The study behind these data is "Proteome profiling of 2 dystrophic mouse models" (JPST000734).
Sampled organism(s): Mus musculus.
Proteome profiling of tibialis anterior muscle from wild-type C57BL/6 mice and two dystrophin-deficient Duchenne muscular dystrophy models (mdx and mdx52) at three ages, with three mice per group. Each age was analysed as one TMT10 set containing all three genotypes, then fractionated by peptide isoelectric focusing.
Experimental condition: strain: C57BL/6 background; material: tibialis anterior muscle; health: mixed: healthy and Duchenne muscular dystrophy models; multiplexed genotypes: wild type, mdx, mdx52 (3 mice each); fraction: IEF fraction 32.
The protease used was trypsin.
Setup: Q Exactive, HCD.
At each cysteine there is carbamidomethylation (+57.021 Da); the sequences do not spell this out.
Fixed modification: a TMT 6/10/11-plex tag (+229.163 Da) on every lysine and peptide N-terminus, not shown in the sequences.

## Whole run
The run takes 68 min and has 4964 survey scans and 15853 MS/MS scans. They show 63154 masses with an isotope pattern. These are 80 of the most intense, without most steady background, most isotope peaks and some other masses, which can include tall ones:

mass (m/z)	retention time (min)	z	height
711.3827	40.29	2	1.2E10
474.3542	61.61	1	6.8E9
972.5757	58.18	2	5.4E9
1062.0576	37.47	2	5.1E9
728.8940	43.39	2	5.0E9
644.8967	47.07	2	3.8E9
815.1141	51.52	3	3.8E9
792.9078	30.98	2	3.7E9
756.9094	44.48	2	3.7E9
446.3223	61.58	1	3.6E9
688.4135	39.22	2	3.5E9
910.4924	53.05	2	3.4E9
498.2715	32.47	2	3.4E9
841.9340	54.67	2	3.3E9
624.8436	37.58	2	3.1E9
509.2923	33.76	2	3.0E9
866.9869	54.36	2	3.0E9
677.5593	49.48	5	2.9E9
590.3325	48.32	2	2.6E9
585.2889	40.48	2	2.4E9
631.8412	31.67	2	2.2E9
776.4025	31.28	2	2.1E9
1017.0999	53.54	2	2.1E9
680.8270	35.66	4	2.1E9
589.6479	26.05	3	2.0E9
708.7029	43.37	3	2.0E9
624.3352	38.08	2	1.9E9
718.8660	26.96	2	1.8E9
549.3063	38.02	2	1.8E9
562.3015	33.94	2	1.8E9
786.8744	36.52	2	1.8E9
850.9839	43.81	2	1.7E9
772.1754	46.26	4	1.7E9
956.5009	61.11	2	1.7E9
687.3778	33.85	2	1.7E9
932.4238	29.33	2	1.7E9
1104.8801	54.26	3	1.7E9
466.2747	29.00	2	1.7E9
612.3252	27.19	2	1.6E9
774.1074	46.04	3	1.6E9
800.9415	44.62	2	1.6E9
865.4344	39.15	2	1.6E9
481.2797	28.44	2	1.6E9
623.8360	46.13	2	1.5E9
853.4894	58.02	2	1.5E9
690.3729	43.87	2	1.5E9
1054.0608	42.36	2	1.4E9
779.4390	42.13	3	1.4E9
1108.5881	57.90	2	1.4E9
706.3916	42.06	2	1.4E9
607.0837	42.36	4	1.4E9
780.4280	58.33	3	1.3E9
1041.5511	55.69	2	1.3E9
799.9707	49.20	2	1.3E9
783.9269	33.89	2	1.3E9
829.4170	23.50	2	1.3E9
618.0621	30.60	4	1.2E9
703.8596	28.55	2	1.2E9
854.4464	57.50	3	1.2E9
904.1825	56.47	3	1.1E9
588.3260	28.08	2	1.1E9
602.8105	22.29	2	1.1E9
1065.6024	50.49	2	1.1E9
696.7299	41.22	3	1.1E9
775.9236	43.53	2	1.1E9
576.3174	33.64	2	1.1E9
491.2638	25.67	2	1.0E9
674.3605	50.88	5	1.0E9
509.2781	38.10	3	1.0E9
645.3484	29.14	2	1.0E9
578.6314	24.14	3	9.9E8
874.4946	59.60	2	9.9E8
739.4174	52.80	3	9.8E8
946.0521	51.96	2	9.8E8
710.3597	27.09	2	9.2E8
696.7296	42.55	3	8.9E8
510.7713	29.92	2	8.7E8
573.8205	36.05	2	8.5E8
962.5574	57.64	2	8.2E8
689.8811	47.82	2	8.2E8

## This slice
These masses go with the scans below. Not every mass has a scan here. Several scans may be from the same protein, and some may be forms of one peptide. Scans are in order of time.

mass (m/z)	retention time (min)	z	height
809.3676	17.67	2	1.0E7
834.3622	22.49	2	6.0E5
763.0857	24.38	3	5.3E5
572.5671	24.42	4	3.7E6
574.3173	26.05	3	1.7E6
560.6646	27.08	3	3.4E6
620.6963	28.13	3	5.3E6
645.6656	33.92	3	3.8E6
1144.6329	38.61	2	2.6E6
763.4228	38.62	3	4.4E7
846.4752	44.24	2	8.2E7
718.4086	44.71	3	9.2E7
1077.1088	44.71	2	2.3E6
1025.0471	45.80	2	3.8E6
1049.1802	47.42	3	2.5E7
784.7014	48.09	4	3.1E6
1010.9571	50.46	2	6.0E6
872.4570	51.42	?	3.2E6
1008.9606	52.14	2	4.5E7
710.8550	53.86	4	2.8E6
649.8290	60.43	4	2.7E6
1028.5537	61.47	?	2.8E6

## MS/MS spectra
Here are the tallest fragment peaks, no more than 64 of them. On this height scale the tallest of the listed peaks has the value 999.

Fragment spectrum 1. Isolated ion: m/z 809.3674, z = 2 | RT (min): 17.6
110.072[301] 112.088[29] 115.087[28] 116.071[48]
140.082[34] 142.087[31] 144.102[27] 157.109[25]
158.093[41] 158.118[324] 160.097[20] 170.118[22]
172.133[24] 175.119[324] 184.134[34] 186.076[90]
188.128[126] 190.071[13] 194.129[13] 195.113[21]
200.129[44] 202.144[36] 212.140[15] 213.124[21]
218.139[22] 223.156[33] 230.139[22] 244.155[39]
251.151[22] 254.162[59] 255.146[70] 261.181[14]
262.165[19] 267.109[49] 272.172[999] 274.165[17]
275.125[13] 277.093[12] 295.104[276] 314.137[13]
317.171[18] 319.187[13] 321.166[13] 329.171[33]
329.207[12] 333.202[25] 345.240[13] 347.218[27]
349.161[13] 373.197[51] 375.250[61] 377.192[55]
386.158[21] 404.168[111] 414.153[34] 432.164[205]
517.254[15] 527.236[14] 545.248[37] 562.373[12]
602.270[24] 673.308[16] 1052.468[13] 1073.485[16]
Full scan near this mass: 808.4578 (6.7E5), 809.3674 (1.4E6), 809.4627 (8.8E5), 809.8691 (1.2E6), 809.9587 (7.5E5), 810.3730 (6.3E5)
Interpretation: not identified

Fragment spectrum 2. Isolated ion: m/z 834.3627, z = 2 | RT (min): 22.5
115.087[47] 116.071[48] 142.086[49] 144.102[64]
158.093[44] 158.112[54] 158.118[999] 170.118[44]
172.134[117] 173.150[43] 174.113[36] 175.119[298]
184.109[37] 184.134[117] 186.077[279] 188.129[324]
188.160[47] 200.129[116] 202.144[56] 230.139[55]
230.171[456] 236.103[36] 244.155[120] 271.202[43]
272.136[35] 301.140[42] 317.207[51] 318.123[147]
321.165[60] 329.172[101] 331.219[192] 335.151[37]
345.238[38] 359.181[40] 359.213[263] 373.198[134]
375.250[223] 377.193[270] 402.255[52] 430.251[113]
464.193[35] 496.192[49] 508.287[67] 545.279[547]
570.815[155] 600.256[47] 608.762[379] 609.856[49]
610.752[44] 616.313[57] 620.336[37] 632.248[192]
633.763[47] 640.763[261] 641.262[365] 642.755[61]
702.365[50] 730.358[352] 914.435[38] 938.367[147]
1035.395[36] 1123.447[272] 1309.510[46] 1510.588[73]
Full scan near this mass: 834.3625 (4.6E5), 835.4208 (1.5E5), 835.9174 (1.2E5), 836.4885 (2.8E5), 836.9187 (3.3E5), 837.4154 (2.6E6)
Interpretation: EADANPSCAGMCR
Est. probability: 0.99
Other contenders: none found
Fragment ions: {"y1": 175.119, "y2": 335.151, "y8": 938.367, "y10": 1123.447, "y12": 1309.510, "b1": 359.213, "b2": 430.251, "b3": 545.279, "b4": 616.313, "b5": 730.358, "b7": 914.435, "y1-NH3": 158.093, "y2-NH3": 318.123, "a1": 331.219, "a2": 402.255, "a5": 702.365, "tag ion": 230.171}

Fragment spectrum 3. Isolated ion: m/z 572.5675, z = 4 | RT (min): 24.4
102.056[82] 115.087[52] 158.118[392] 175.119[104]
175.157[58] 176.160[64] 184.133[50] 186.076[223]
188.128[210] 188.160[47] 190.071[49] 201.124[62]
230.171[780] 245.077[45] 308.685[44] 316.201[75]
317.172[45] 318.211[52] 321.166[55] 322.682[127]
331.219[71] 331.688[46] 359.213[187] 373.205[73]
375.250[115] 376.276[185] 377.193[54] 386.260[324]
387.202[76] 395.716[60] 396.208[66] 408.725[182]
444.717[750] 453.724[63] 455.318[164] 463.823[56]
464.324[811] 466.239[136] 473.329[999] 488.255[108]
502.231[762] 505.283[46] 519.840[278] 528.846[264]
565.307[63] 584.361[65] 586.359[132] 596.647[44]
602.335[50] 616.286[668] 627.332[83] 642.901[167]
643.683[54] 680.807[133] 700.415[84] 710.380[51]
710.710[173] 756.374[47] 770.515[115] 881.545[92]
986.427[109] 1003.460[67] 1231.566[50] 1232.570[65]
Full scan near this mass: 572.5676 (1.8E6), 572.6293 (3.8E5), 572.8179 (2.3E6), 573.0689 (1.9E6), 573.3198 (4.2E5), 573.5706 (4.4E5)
Interpretation: EEREDDIDEPKPK
Est. probability: 0.99
Other contenders: none found
Fragment ions: {"y1": 376.276, "y2": 473.329, "y4++": 464.324, "y5++": 528.846, "y6++": 586.359, "y7++": 642.901, "y8++": 700.415, "y12+++": 643.683, "b1": 359.213, "b2": 488.255, "b3++": 322.682, "b4++": 387.202, "b5++": 444.717, "b6": 1003.460, "b6++": 502.231, "b8": 1231.566, "b8++": 616.286, "b9++": 680.807, "y2-H2O": 455.318, "y5-H2O++": 519.840, "b3-NH3": 627.332, "b4-NH3": 756.374, "b6-NH3": 986.427, "a1": 331.219, "int. ED": 245.077, "int. EPK": 584.361, "immonium E": 102.056, "tag ion": 230.171, "b8 isotope": 1232.570}

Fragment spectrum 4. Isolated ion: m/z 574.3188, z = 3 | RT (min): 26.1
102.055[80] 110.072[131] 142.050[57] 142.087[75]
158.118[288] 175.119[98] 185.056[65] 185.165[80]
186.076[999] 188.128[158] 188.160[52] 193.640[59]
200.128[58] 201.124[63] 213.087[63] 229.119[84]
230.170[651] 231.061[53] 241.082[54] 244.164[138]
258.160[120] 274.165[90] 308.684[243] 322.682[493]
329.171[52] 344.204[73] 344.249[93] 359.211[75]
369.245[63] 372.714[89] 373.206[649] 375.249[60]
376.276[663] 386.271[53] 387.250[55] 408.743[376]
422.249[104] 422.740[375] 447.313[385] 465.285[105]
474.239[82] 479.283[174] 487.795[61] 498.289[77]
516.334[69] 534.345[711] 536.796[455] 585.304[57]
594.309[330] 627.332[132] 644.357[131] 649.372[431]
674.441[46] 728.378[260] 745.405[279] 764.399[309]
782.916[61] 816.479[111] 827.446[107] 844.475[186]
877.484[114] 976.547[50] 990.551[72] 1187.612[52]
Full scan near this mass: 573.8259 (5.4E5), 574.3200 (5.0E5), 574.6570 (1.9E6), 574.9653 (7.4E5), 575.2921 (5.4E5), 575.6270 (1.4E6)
Interpretation: EGE(+14.02)ATLEVDGTK
Est. probability: 0.75
Other contenders: E(+14.02)GEATLEVDGTK (0.05)
Fragment ions under the best match: {"y1": 376.276, "y3": 534.345, "y4": 649.372, "y6": 877.484, "y7": 990.551, "b1": 359.211, "b6": 844.475, "b9": 1187.612, "y3-H2O": 516.334, "y10-H2O++": 644.357, "immonium E": 102.055, "tag ion": 230.170}

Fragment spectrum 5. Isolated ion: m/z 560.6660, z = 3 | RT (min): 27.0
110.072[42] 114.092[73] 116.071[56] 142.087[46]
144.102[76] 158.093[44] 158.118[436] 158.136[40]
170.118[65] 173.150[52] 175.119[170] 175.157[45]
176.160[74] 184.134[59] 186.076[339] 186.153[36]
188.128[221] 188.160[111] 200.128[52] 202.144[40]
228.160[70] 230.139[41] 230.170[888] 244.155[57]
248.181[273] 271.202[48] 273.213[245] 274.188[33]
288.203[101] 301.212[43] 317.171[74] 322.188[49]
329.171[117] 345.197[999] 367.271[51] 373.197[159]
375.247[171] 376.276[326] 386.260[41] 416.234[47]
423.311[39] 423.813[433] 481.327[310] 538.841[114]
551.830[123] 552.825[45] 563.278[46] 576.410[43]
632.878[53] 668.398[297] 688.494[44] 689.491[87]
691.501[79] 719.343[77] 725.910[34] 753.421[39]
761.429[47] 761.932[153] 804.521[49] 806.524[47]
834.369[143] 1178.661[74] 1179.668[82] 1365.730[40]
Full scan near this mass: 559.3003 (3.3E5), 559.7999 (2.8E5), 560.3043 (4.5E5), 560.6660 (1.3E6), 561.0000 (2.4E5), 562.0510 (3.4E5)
Interpretation: N(+0.98)ATSDDIKK
Est. probability: 0.99
Other contenders: none found
Fragment ions: {"y1": 376.276, "y2++": 367.271, "y3++": 423.813, "y4++": 481.327, "y5++": 538.841, "y7++": 632.878, "y8++": 668.398, "b1": 345.197, "b2": 416.234, "b5": 719.343, "b6": 834.369, "tag ion": 230.170}

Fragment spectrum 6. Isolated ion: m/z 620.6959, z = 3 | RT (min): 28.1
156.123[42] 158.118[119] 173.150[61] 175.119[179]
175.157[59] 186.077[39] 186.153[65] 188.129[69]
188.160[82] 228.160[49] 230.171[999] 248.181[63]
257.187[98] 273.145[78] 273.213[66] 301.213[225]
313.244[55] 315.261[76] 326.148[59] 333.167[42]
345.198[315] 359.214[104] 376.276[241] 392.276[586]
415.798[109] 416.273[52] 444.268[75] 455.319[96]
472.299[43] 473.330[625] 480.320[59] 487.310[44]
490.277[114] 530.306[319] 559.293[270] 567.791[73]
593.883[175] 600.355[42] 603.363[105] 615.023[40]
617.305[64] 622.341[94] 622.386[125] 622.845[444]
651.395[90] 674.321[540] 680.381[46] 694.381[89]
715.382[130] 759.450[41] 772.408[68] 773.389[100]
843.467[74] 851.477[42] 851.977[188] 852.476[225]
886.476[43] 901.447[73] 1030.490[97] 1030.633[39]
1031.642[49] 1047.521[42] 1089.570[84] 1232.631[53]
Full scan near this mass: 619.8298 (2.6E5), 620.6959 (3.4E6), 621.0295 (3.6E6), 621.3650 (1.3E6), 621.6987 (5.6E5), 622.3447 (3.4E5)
Interpretation: DVDDVQEKPK
Est. probability: 0.99
Other contenders: none found
Fragment ions: {"y1": 376.276, "y2": 473.330, "y3++": 415.798, "y4++": 480.320, "y6++": 593.883, "y7++": 651.395, "b1": 345.198, "b2": 444.268, "b3": 559.293, "b4": 674.321, "b5": 773.389, "b6": 901.447, "b7": 1030.490, "b8++": 694.381, "y2-H2O": 455.319, "a2": 416.273, "prec-NH3+++": 615.023, "tag ion": 230.171}

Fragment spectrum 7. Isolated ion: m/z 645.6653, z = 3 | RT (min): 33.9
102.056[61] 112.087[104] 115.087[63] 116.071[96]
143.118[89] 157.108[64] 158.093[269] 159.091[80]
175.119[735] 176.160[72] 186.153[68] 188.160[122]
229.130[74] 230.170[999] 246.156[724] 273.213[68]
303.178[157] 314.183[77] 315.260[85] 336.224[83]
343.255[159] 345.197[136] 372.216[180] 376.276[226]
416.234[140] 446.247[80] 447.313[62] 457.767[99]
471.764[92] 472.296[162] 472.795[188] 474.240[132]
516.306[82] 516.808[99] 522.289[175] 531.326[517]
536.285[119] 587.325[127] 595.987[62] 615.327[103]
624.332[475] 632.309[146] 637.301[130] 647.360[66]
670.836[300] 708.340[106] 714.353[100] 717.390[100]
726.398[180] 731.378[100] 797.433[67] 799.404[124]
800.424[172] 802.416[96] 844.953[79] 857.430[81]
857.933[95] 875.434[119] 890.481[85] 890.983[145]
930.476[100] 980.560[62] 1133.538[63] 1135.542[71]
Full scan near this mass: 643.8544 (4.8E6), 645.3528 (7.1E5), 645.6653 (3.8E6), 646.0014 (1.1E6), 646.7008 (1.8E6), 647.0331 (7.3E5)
Interpretation: IERDAQEM(+15.99)ADSLGVR
Est. probability: 0.98
Other contenders: none found
Fragment ions: {"y1": 175.119, "y5": 531.326, "y7": 717.390, "b1": 343.255, "b2": 472.296, "b4++": 372.216, "b6++": 471.764, "b7++": 536.285, "y1-H2O": 157.108, "y1-NH3": 158.093, "y3-NH3": 314.183, "y8-CH4SO": 800.424, "b4-NH3": 726.398, "b5-NH3": 797.433, "a1": 315.260, "prec-CH4SO+++": 624.332, "immonium E": 102.056, "immonium R-NH3": 112.087, "tag ion": 230.170}

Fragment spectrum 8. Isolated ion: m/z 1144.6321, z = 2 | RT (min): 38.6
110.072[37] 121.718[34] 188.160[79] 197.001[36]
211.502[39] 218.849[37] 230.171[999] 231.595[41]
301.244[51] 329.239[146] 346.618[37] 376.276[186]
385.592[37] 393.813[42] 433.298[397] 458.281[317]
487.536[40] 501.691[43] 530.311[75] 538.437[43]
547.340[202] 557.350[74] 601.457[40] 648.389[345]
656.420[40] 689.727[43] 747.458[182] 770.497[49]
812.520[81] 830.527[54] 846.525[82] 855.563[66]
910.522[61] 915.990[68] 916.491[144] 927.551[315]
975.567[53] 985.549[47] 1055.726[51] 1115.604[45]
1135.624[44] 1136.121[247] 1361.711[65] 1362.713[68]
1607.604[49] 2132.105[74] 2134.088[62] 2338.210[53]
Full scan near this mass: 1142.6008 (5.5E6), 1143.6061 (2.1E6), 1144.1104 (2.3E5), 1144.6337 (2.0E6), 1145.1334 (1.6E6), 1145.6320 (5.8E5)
Interpretation: VEVVRDGEAEEVVTNGK
Est. probability: 0.99
Other contenders: none found
Fragment ions: {"y1": 376.276, "y2": 433.298, "y3": 547.340, "y4": 648.389, "y5": 747.458, "y6": 846.525, "y7": 975.567, "y11": 1361.711, "y15++": 915.990, "b1": 329.239, "b2": 458.281, "b3": 557.350, "b4": 656.420, "b5": 812.520, "b6": 927.551, "y3-NH3": 530.311, "b6-NH3": 910.522, "a1": 301.244, "prec-H2O++": 1135.624, "prec-NH3++": 1136.121, "tag ion": 230.171, "y15++ isotope": 916.491, "y11 isotope": 1362.713}

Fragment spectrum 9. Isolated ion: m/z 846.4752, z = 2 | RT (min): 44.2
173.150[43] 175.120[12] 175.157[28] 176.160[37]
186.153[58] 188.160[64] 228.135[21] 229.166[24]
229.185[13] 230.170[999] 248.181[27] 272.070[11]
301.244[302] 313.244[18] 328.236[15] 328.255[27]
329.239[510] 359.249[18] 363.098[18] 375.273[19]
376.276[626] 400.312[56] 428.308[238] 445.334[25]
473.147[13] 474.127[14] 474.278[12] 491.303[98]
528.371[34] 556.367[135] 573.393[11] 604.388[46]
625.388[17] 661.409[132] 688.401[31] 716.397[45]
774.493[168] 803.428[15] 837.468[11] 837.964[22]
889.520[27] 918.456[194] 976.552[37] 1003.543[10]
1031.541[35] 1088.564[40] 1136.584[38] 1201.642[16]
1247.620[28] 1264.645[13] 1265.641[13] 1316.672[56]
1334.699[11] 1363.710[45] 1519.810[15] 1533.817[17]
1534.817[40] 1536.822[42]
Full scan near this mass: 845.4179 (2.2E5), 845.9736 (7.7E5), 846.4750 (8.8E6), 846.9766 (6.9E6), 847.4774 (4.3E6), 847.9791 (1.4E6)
Interpretation: VVQCSDLGLDK
Est. probability: 0.99
Other contenders: none found
Fragment ions: {"y1": 376.276, "y2": 491.303, "y3": 604.388, "y4": 661.409, "y5": 774.493, "y6": 889.520, "y7": 976.552, "y8": 1136.584, "y9": 1264.645, "y10": 1363.710, "b1": 329.239, "b2": 428.308, "b3": 556.367, "b4": 716.397, "b5": 803.428, "b6": 918.456, "b7": 1031.541, "b8": 1088.564, "b9": 1201.642, "b10": 1316.672, "y1-NH3": 359.249, "y2-NH3": 474.278, "y9-NH3": 1247.620, "a1": 301.244, "a2": 400.312, "a3": 528.371, "a4": 688.401, "a7": 1003.543, "prec-H2O++": 837.468, "prec-NH3++": 837.964, "int. VQ": 228.135, "int. CSD": 363.098, "tag ion": 230.170, "y9 isotope": 1265.641}

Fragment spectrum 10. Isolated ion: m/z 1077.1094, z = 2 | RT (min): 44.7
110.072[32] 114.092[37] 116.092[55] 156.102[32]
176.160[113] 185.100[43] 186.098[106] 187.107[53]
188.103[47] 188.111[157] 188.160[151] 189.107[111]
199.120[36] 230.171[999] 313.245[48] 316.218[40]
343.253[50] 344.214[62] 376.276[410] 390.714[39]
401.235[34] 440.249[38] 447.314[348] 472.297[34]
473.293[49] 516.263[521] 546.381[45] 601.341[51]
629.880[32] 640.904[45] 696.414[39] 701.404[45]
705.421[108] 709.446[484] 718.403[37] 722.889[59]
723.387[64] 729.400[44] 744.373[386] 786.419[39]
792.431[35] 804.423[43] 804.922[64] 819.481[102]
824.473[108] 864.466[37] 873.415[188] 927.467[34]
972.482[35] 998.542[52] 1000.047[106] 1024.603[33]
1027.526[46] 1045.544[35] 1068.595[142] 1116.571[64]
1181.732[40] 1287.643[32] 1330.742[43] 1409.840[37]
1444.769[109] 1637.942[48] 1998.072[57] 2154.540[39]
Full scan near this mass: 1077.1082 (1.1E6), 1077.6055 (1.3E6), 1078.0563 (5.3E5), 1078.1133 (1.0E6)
Interpretation: NGDLDEVKDYVAK
Est. probability: 0.99
Other contenders: none found
Fragment ions: {"y1": 376.276, "y2": 447.314, "y3": 546.381, "y4": 709.446, "y5": 824.473, "y6": 1181.732, "y7++": 640.904, "y8": 1409.840, "y8++": 705.421, "y10": 1637.942, "y10++": 819.481, "b1": 344.214, "b2": 401.235, "b3": 516.263, "b5": 744.373, "b6": 873.415, "b7": 972.482, "b9": 1444.769, "b9++": 722.889, "b10++": 804.423, "y8-H2O++": 696.414, "a1": 316.218, "prec-NH3++": 1068.595, "int. KD": 473.293, "int. DEVK": 701.404, "tag ion": 230.171, "b9++ isotope": 723.387, "b10++ isotope": 804.922}

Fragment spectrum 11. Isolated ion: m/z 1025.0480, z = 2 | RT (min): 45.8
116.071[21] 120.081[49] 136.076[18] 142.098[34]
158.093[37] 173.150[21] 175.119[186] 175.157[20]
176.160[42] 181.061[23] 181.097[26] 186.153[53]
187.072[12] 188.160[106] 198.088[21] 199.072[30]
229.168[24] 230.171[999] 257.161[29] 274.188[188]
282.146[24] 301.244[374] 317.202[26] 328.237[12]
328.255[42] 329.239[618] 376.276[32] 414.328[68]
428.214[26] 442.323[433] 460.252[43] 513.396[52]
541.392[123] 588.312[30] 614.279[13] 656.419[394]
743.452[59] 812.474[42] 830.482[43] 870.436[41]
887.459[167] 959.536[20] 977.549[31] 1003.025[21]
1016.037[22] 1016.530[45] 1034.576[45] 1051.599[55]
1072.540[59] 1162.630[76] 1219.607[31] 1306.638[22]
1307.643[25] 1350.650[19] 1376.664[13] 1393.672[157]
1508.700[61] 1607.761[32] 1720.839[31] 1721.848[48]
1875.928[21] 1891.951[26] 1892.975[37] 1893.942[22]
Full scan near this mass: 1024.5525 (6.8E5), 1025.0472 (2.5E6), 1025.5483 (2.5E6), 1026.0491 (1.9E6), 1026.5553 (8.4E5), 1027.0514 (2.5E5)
Interpretation: VLVDSSFGQPTTQGEVR
Est. probability: 0.99
Other contenders: none found
Fragment ions: {"y1": 175.119, "y2": 274.188, "y4": 460.252, "y5": 588.312, "y8": 887.459, "y10": 1072.540, "y11": 1219.607, "y12": 1306.638, "y13": 1393.672, "y14": 1508.700, "y15": 1607.761, "y16": 1720.839, "b1": 329.239, "b2": 442.323, "b3": 541.392, "b4": 656.419, "b5": 743.452, "b6": 830.482, "b7": 977.549, "b8": 1034.576, "b9": 1162.630, "y1-NH3": 158.093, "y2-NH3": 257.161, "y8-NH3": 870.436, "b6-H2O": 812.474, "b7-H2O": 959.536, "a1": 301.244, "a2": 414.328, "a3": 513.396, "prec-H2O++": 1016.037, "prec-NH3++": 1016.530, "int. GE": 187.072, "int. QPTT": 428.214, "int. PTTQGE": 614.279, "immonium F": 120.081, "tag ion": 230.171, "y12 isotope": 1307.643, "y16 isotope": 1721.848}

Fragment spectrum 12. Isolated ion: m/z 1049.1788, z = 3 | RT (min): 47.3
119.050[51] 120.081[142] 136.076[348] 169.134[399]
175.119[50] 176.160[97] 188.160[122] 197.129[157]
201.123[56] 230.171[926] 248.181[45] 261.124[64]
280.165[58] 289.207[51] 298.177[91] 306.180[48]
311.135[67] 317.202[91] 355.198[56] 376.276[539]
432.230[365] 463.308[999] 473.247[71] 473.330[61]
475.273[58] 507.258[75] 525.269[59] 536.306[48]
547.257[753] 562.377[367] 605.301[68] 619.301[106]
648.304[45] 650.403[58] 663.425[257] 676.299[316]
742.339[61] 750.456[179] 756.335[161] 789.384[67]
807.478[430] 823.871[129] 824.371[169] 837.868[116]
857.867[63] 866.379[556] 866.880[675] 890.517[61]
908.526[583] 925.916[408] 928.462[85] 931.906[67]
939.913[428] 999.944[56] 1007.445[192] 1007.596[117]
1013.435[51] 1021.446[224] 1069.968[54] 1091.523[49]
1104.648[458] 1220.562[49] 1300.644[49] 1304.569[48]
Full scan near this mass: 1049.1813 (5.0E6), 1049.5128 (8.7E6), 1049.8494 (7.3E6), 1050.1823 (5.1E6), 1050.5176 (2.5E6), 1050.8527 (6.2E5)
Interpretation: SDDEIRYECNYGFYPVTGSTVSK
Est. probability: 0.99
Other contenders: none found
Fragment ions: {"y1": 376.276, "y2": 463.308, "y3": 562.377, "y4": 663.425, "y5": 750.456, "y6": 807.478, "y7": 908.526, "y8": 1007.596, "y9": 1104.648, "b1": 317.202, "b2": 432.230, "b3": 547.257, "b4": 676.299, "b5": 789.384, "b6++": 473.247, "b8++": 619.301, "b10++": 756.335, "b11++": 837.868, "b12++": 866.379, "b13++": 939.913, "b14++": 1021.446, "b15++": 1069.968, "y7-H2O": 890.517, "b6-NH3": 928.462, "b7-NH3": 1091.523, "b8-NH3": 1220.562, "b12-NH3++": 857.867, "a1": 289.207, "a4": 648.304, "int. PV-CO": 169.134, "int. PV": 197.129, "int. VT": 201.123, "int. YP": 261.124, "int. PVT-H2O": 280.165, "int. PVT": 298.177, "int. PVTG": 355.198, "int. FYPV": 507.258, "immonium F": 120.081, "immonium Y": 136.076, "tag ion": 230.171, "b12++ isotope": 866.880}

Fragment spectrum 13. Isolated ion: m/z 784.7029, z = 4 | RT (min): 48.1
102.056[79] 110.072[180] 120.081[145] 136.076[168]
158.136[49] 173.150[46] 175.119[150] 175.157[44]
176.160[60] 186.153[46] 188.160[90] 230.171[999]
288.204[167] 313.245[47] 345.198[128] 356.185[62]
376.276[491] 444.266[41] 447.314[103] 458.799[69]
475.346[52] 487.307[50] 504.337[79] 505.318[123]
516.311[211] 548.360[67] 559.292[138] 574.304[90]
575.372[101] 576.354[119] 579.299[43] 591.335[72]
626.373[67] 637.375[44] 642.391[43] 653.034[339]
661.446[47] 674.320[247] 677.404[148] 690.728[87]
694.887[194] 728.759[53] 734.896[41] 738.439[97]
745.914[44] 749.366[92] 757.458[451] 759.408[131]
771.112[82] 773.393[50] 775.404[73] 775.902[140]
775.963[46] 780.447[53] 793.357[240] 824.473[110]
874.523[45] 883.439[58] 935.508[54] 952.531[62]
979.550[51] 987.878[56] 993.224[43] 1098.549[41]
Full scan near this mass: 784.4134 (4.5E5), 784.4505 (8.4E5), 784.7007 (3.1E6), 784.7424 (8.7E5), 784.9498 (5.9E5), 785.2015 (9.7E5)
Interpretation: DVDDVQEKPKDIIQFTAEK picked at isotope +1
Est. probability: 0.99
Other contenders: none found
Fragment ions: {"y1": 376.276, "y2": 505.318, "y3": 576.354, "y4": 677.404, "y5": 824.473, "y6": 952.531, "y11++": 874.523, "b1": 345.198, "b2": 444.266, "b3": 559.292, "b4": 674.320, "b5": 773.393, "b11+++": 653.034, "b12+++": 690.728, "b14+++": 771.112, "y2-H2O": 487.307, "y6-NH3": 935.508, "b6-H2O": 883.439, "immonium E": 102.056, "immonium F": 120.081, "tag ion": 230.171}

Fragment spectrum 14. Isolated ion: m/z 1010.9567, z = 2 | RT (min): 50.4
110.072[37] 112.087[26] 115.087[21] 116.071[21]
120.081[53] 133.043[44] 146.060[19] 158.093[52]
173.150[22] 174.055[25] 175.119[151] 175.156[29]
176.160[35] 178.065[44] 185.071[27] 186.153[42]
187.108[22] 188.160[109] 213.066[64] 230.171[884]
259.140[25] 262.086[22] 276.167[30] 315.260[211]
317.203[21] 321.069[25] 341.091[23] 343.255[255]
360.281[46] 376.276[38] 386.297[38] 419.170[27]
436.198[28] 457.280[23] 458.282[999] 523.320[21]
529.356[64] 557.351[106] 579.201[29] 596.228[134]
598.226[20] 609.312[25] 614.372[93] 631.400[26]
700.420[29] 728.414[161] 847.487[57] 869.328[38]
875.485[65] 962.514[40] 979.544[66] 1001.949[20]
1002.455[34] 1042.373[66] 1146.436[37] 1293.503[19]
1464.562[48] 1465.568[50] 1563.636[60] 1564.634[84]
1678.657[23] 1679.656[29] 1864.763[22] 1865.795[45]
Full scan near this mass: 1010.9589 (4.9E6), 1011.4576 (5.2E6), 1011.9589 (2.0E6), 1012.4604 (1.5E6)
Interpretation: LDVGNFSW(+3.99)GSECCTR
Est. probability: 0.90
Other contenders: none found
Fragment ions: {"y1": 175.119, "y2": 276.167, "y3": 436.198, "y4": 596.228, "y7": 869.328, "y9": 1146.436, "y10": 1293.503, "y12": 1464.562, "y13": 1563.636, "y14": 1678.657, "b1": 343.255, "b2": 458.282, "b3": 557.351, "b4": 614.372, "b5": 728.414, "b6": 875.485, "b7": 962.514, "y1-NH3": 158.093, "y2-NH3": 259.140, "y3-NH3": 419.170, "y4-NH3": 579.201, "y8-NH3": 1042.373, "a1": 315.260, "a3": 529.356, "a5": 700.420, "a6": 847.487, "prec-H2O++": 1001.949, "int. CT": 262.086, "int. CC": 321.069, "immonium R-NH3": 112.087, "immonium F": 120.081, "immonium C(cam)": 133.043, "tag ion": 230.171, "prec-H2O++ isotope": 1002.455, "y12 isotope": 1465.568, "y13 isotope": 1564.634, "y14 isotope": 1679.656}

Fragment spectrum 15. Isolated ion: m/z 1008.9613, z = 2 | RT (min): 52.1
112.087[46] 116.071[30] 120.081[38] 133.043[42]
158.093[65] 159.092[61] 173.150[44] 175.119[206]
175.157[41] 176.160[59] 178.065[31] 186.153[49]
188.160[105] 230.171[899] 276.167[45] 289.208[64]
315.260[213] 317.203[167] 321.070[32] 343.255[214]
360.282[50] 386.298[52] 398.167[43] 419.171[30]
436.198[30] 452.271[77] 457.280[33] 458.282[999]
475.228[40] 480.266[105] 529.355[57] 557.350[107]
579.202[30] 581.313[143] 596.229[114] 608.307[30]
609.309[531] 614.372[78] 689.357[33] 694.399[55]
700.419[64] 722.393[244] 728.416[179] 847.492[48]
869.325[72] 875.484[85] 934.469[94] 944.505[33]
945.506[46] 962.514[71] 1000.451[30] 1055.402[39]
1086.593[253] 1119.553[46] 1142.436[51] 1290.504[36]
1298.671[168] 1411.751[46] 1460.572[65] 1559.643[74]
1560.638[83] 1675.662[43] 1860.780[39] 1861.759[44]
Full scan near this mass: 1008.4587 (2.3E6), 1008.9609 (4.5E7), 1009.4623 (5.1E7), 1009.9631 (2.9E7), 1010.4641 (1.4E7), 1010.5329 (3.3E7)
Relative to scan 14, the neutral mass is about 3.99 Da lighter. Shared peaks include that scan's b5, b6, b7, y1, y2, y3, y4 and y7. Shifted by that mass: that scan's y9 to 1142.436, y12 to 1460.572, y13 to 1559.643.
Interpretation: LDVGNFSWGSECCTR
Est. probability: 0.99
Other contenders: none found
Fragment ions: {"y1": 175.119, "y2": 276.167, "y3": 436.198, "y4": 596.229, "y7": 869.325, "y8": 1055.402, "y9": 1142.436, "y12": 1460.572, "y13": 1559.643, "b1": 343.255, "b2": 458.282, "b3": 557.350, "b4": 614.372, "b5": 728.416, "b6": 875.484, "b7": 962.514, "y1-NH3": 158.093, "y3-NH3": 419.171, "y4-NH3": 579.202, "b7-H2O": 944.505, "a1": 315.260, "a3": 529.355, "a5": 700.419, "a6": 847.492, "prec-NH3++": 1000.451, "int. CC": 321.070, "immonium R-NH3": 112.087, "immonium F": 120.081, "immonium C(cam)": 133.043, "immonium W": 159.092, "tag ion": 230.171, "y13 isotope": 1560.638}

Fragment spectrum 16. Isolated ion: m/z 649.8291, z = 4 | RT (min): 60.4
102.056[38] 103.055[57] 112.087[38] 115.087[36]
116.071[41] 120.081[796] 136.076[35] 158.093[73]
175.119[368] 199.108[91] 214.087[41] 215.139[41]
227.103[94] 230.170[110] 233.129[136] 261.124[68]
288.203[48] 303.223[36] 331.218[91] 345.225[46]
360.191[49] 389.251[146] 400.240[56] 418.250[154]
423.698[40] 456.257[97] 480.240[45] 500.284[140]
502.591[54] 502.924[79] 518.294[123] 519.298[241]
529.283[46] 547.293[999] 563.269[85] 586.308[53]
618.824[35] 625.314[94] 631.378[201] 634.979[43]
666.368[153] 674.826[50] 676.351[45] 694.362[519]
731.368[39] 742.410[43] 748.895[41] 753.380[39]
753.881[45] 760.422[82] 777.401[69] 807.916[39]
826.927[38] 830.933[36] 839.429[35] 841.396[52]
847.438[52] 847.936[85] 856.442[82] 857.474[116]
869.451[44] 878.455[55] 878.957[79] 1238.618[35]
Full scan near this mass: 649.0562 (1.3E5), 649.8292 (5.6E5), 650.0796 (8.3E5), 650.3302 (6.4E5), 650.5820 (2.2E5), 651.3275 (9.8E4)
Interpretation: no reliable match

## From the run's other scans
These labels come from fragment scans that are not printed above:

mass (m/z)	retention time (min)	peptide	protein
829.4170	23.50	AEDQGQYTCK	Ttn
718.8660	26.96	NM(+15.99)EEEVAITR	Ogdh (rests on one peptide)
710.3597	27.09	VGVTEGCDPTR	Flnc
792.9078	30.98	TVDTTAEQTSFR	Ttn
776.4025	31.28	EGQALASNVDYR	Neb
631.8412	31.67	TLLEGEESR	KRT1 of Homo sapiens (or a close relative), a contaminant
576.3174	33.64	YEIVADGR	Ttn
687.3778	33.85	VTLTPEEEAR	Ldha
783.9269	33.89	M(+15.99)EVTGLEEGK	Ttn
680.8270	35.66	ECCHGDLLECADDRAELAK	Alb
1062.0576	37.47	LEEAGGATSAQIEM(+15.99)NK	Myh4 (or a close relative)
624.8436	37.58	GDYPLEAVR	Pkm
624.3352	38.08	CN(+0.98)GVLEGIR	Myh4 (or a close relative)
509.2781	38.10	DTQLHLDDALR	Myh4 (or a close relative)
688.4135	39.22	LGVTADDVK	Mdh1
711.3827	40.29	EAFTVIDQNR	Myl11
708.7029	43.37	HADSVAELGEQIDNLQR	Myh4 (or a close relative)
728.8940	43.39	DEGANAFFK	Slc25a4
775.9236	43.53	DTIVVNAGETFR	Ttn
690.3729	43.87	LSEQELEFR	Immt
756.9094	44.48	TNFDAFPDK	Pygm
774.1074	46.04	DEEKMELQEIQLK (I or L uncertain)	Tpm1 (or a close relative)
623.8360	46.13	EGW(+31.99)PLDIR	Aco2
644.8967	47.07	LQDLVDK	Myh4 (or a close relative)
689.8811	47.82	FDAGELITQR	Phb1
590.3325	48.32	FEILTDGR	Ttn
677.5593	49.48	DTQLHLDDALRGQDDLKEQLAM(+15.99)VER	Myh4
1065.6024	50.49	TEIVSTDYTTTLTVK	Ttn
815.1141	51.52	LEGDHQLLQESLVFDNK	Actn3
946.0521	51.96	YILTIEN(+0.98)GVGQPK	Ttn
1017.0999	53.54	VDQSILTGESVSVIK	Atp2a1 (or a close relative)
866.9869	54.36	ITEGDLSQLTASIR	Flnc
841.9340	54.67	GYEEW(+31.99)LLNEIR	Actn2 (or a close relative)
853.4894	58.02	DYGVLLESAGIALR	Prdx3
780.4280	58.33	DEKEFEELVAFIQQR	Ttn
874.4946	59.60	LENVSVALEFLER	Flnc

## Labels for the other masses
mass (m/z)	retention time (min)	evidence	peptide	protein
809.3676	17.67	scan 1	unknown	-
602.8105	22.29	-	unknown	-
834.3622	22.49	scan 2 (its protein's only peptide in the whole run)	EADANPSCAGMCR	Nup85 (rests on one peptide)
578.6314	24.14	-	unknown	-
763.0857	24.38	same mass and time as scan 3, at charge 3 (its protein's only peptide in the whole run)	EEREDDIDEPKPK	Ccar1 (rests on one peptide)
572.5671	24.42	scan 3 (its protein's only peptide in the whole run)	EEREDDIDEPKPK	Ccar1 (rests on one peptide)
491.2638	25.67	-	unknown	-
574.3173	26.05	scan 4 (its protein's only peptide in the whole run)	EGE(+14.02)ATLEVDGTK (site uncertain)	Gas6 (rests on one peptide)
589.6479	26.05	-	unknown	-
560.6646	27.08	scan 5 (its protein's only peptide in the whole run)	N(+0.98)ATSDDIKK	Dnajc5 (rests on one peptide)
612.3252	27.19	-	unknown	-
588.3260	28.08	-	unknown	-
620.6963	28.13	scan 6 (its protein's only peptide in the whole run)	DVDDVQEKPK	Mocs2 (rests on one peptide)
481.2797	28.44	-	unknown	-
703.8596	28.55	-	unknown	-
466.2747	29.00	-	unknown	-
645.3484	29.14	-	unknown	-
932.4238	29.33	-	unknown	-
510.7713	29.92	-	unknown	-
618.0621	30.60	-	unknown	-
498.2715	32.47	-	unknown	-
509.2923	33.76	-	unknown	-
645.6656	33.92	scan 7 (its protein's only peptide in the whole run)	IERDAQEM(+15.99)ADSLGVR	Eif5b (rests on one peptide)
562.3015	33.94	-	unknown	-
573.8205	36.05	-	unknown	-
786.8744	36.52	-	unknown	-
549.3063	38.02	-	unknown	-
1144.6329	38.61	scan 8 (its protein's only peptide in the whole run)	VEVVRDGEAEEVVTNGK	Padi2 (rests on one peptide)
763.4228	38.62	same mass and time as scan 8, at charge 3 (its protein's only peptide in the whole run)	VEVVRDGEAEEVVTNGK	Padi2 (rests on one peptide)
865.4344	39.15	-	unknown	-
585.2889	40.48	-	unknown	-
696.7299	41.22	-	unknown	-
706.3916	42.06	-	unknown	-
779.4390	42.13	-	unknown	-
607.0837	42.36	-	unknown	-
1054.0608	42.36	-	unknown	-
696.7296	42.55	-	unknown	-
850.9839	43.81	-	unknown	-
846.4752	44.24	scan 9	VVQCSDLGLDK	Dcn
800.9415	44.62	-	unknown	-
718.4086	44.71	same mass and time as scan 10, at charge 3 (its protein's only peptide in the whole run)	NGDLDEVKDYVAK	Mtpn (rests on one peptide)
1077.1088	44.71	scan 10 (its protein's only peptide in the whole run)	NGDLDEVKDYVAK	Mtpn (rests on one peptide)
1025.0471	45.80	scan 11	VLVDSSFGQPTTQGEVR	Cpsf1
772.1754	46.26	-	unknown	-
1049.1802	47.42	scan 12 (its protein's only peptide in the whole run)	SDDEIRYECNYGFYPVTGSTVSK	Cfh (rests on one peptide)
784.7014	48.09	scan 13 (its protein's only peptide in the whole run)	DVDDVQEKPKDIIQFTAEK picked at isotope +1	Mocs2 (rests on one peptide)
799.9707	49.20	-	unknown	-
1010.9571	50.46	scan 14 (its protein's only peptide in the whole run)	LDVGNFSW(+3.99)GSECCTR	Rps8 (rests on one peptide)
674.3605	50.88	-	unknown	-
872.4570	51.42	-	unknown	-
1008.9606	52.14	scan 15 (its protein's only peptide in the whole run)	LDVGNFSWGSECCTR	Rps8 (rests on one peptide)
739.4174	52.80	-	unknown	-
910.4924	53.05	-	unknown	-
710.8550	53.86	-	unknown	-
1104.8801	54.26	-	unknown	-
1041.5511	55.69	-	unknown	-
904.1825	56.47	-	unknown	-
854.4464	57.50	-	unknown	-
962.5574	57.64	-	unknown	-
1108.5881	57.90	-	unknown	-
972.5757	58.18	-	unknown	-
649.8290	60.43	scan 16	unknown	-
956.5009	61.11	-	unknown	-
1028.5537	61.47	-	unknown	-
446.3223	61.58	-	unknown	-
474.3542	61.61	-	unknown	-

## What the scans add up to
- Scans 6 and 13: 2 peptides of Molybdopterin synthase catalytic subunit (Mocs2, Q9Z223). These scans cover residues 35-53 of its 189 residues.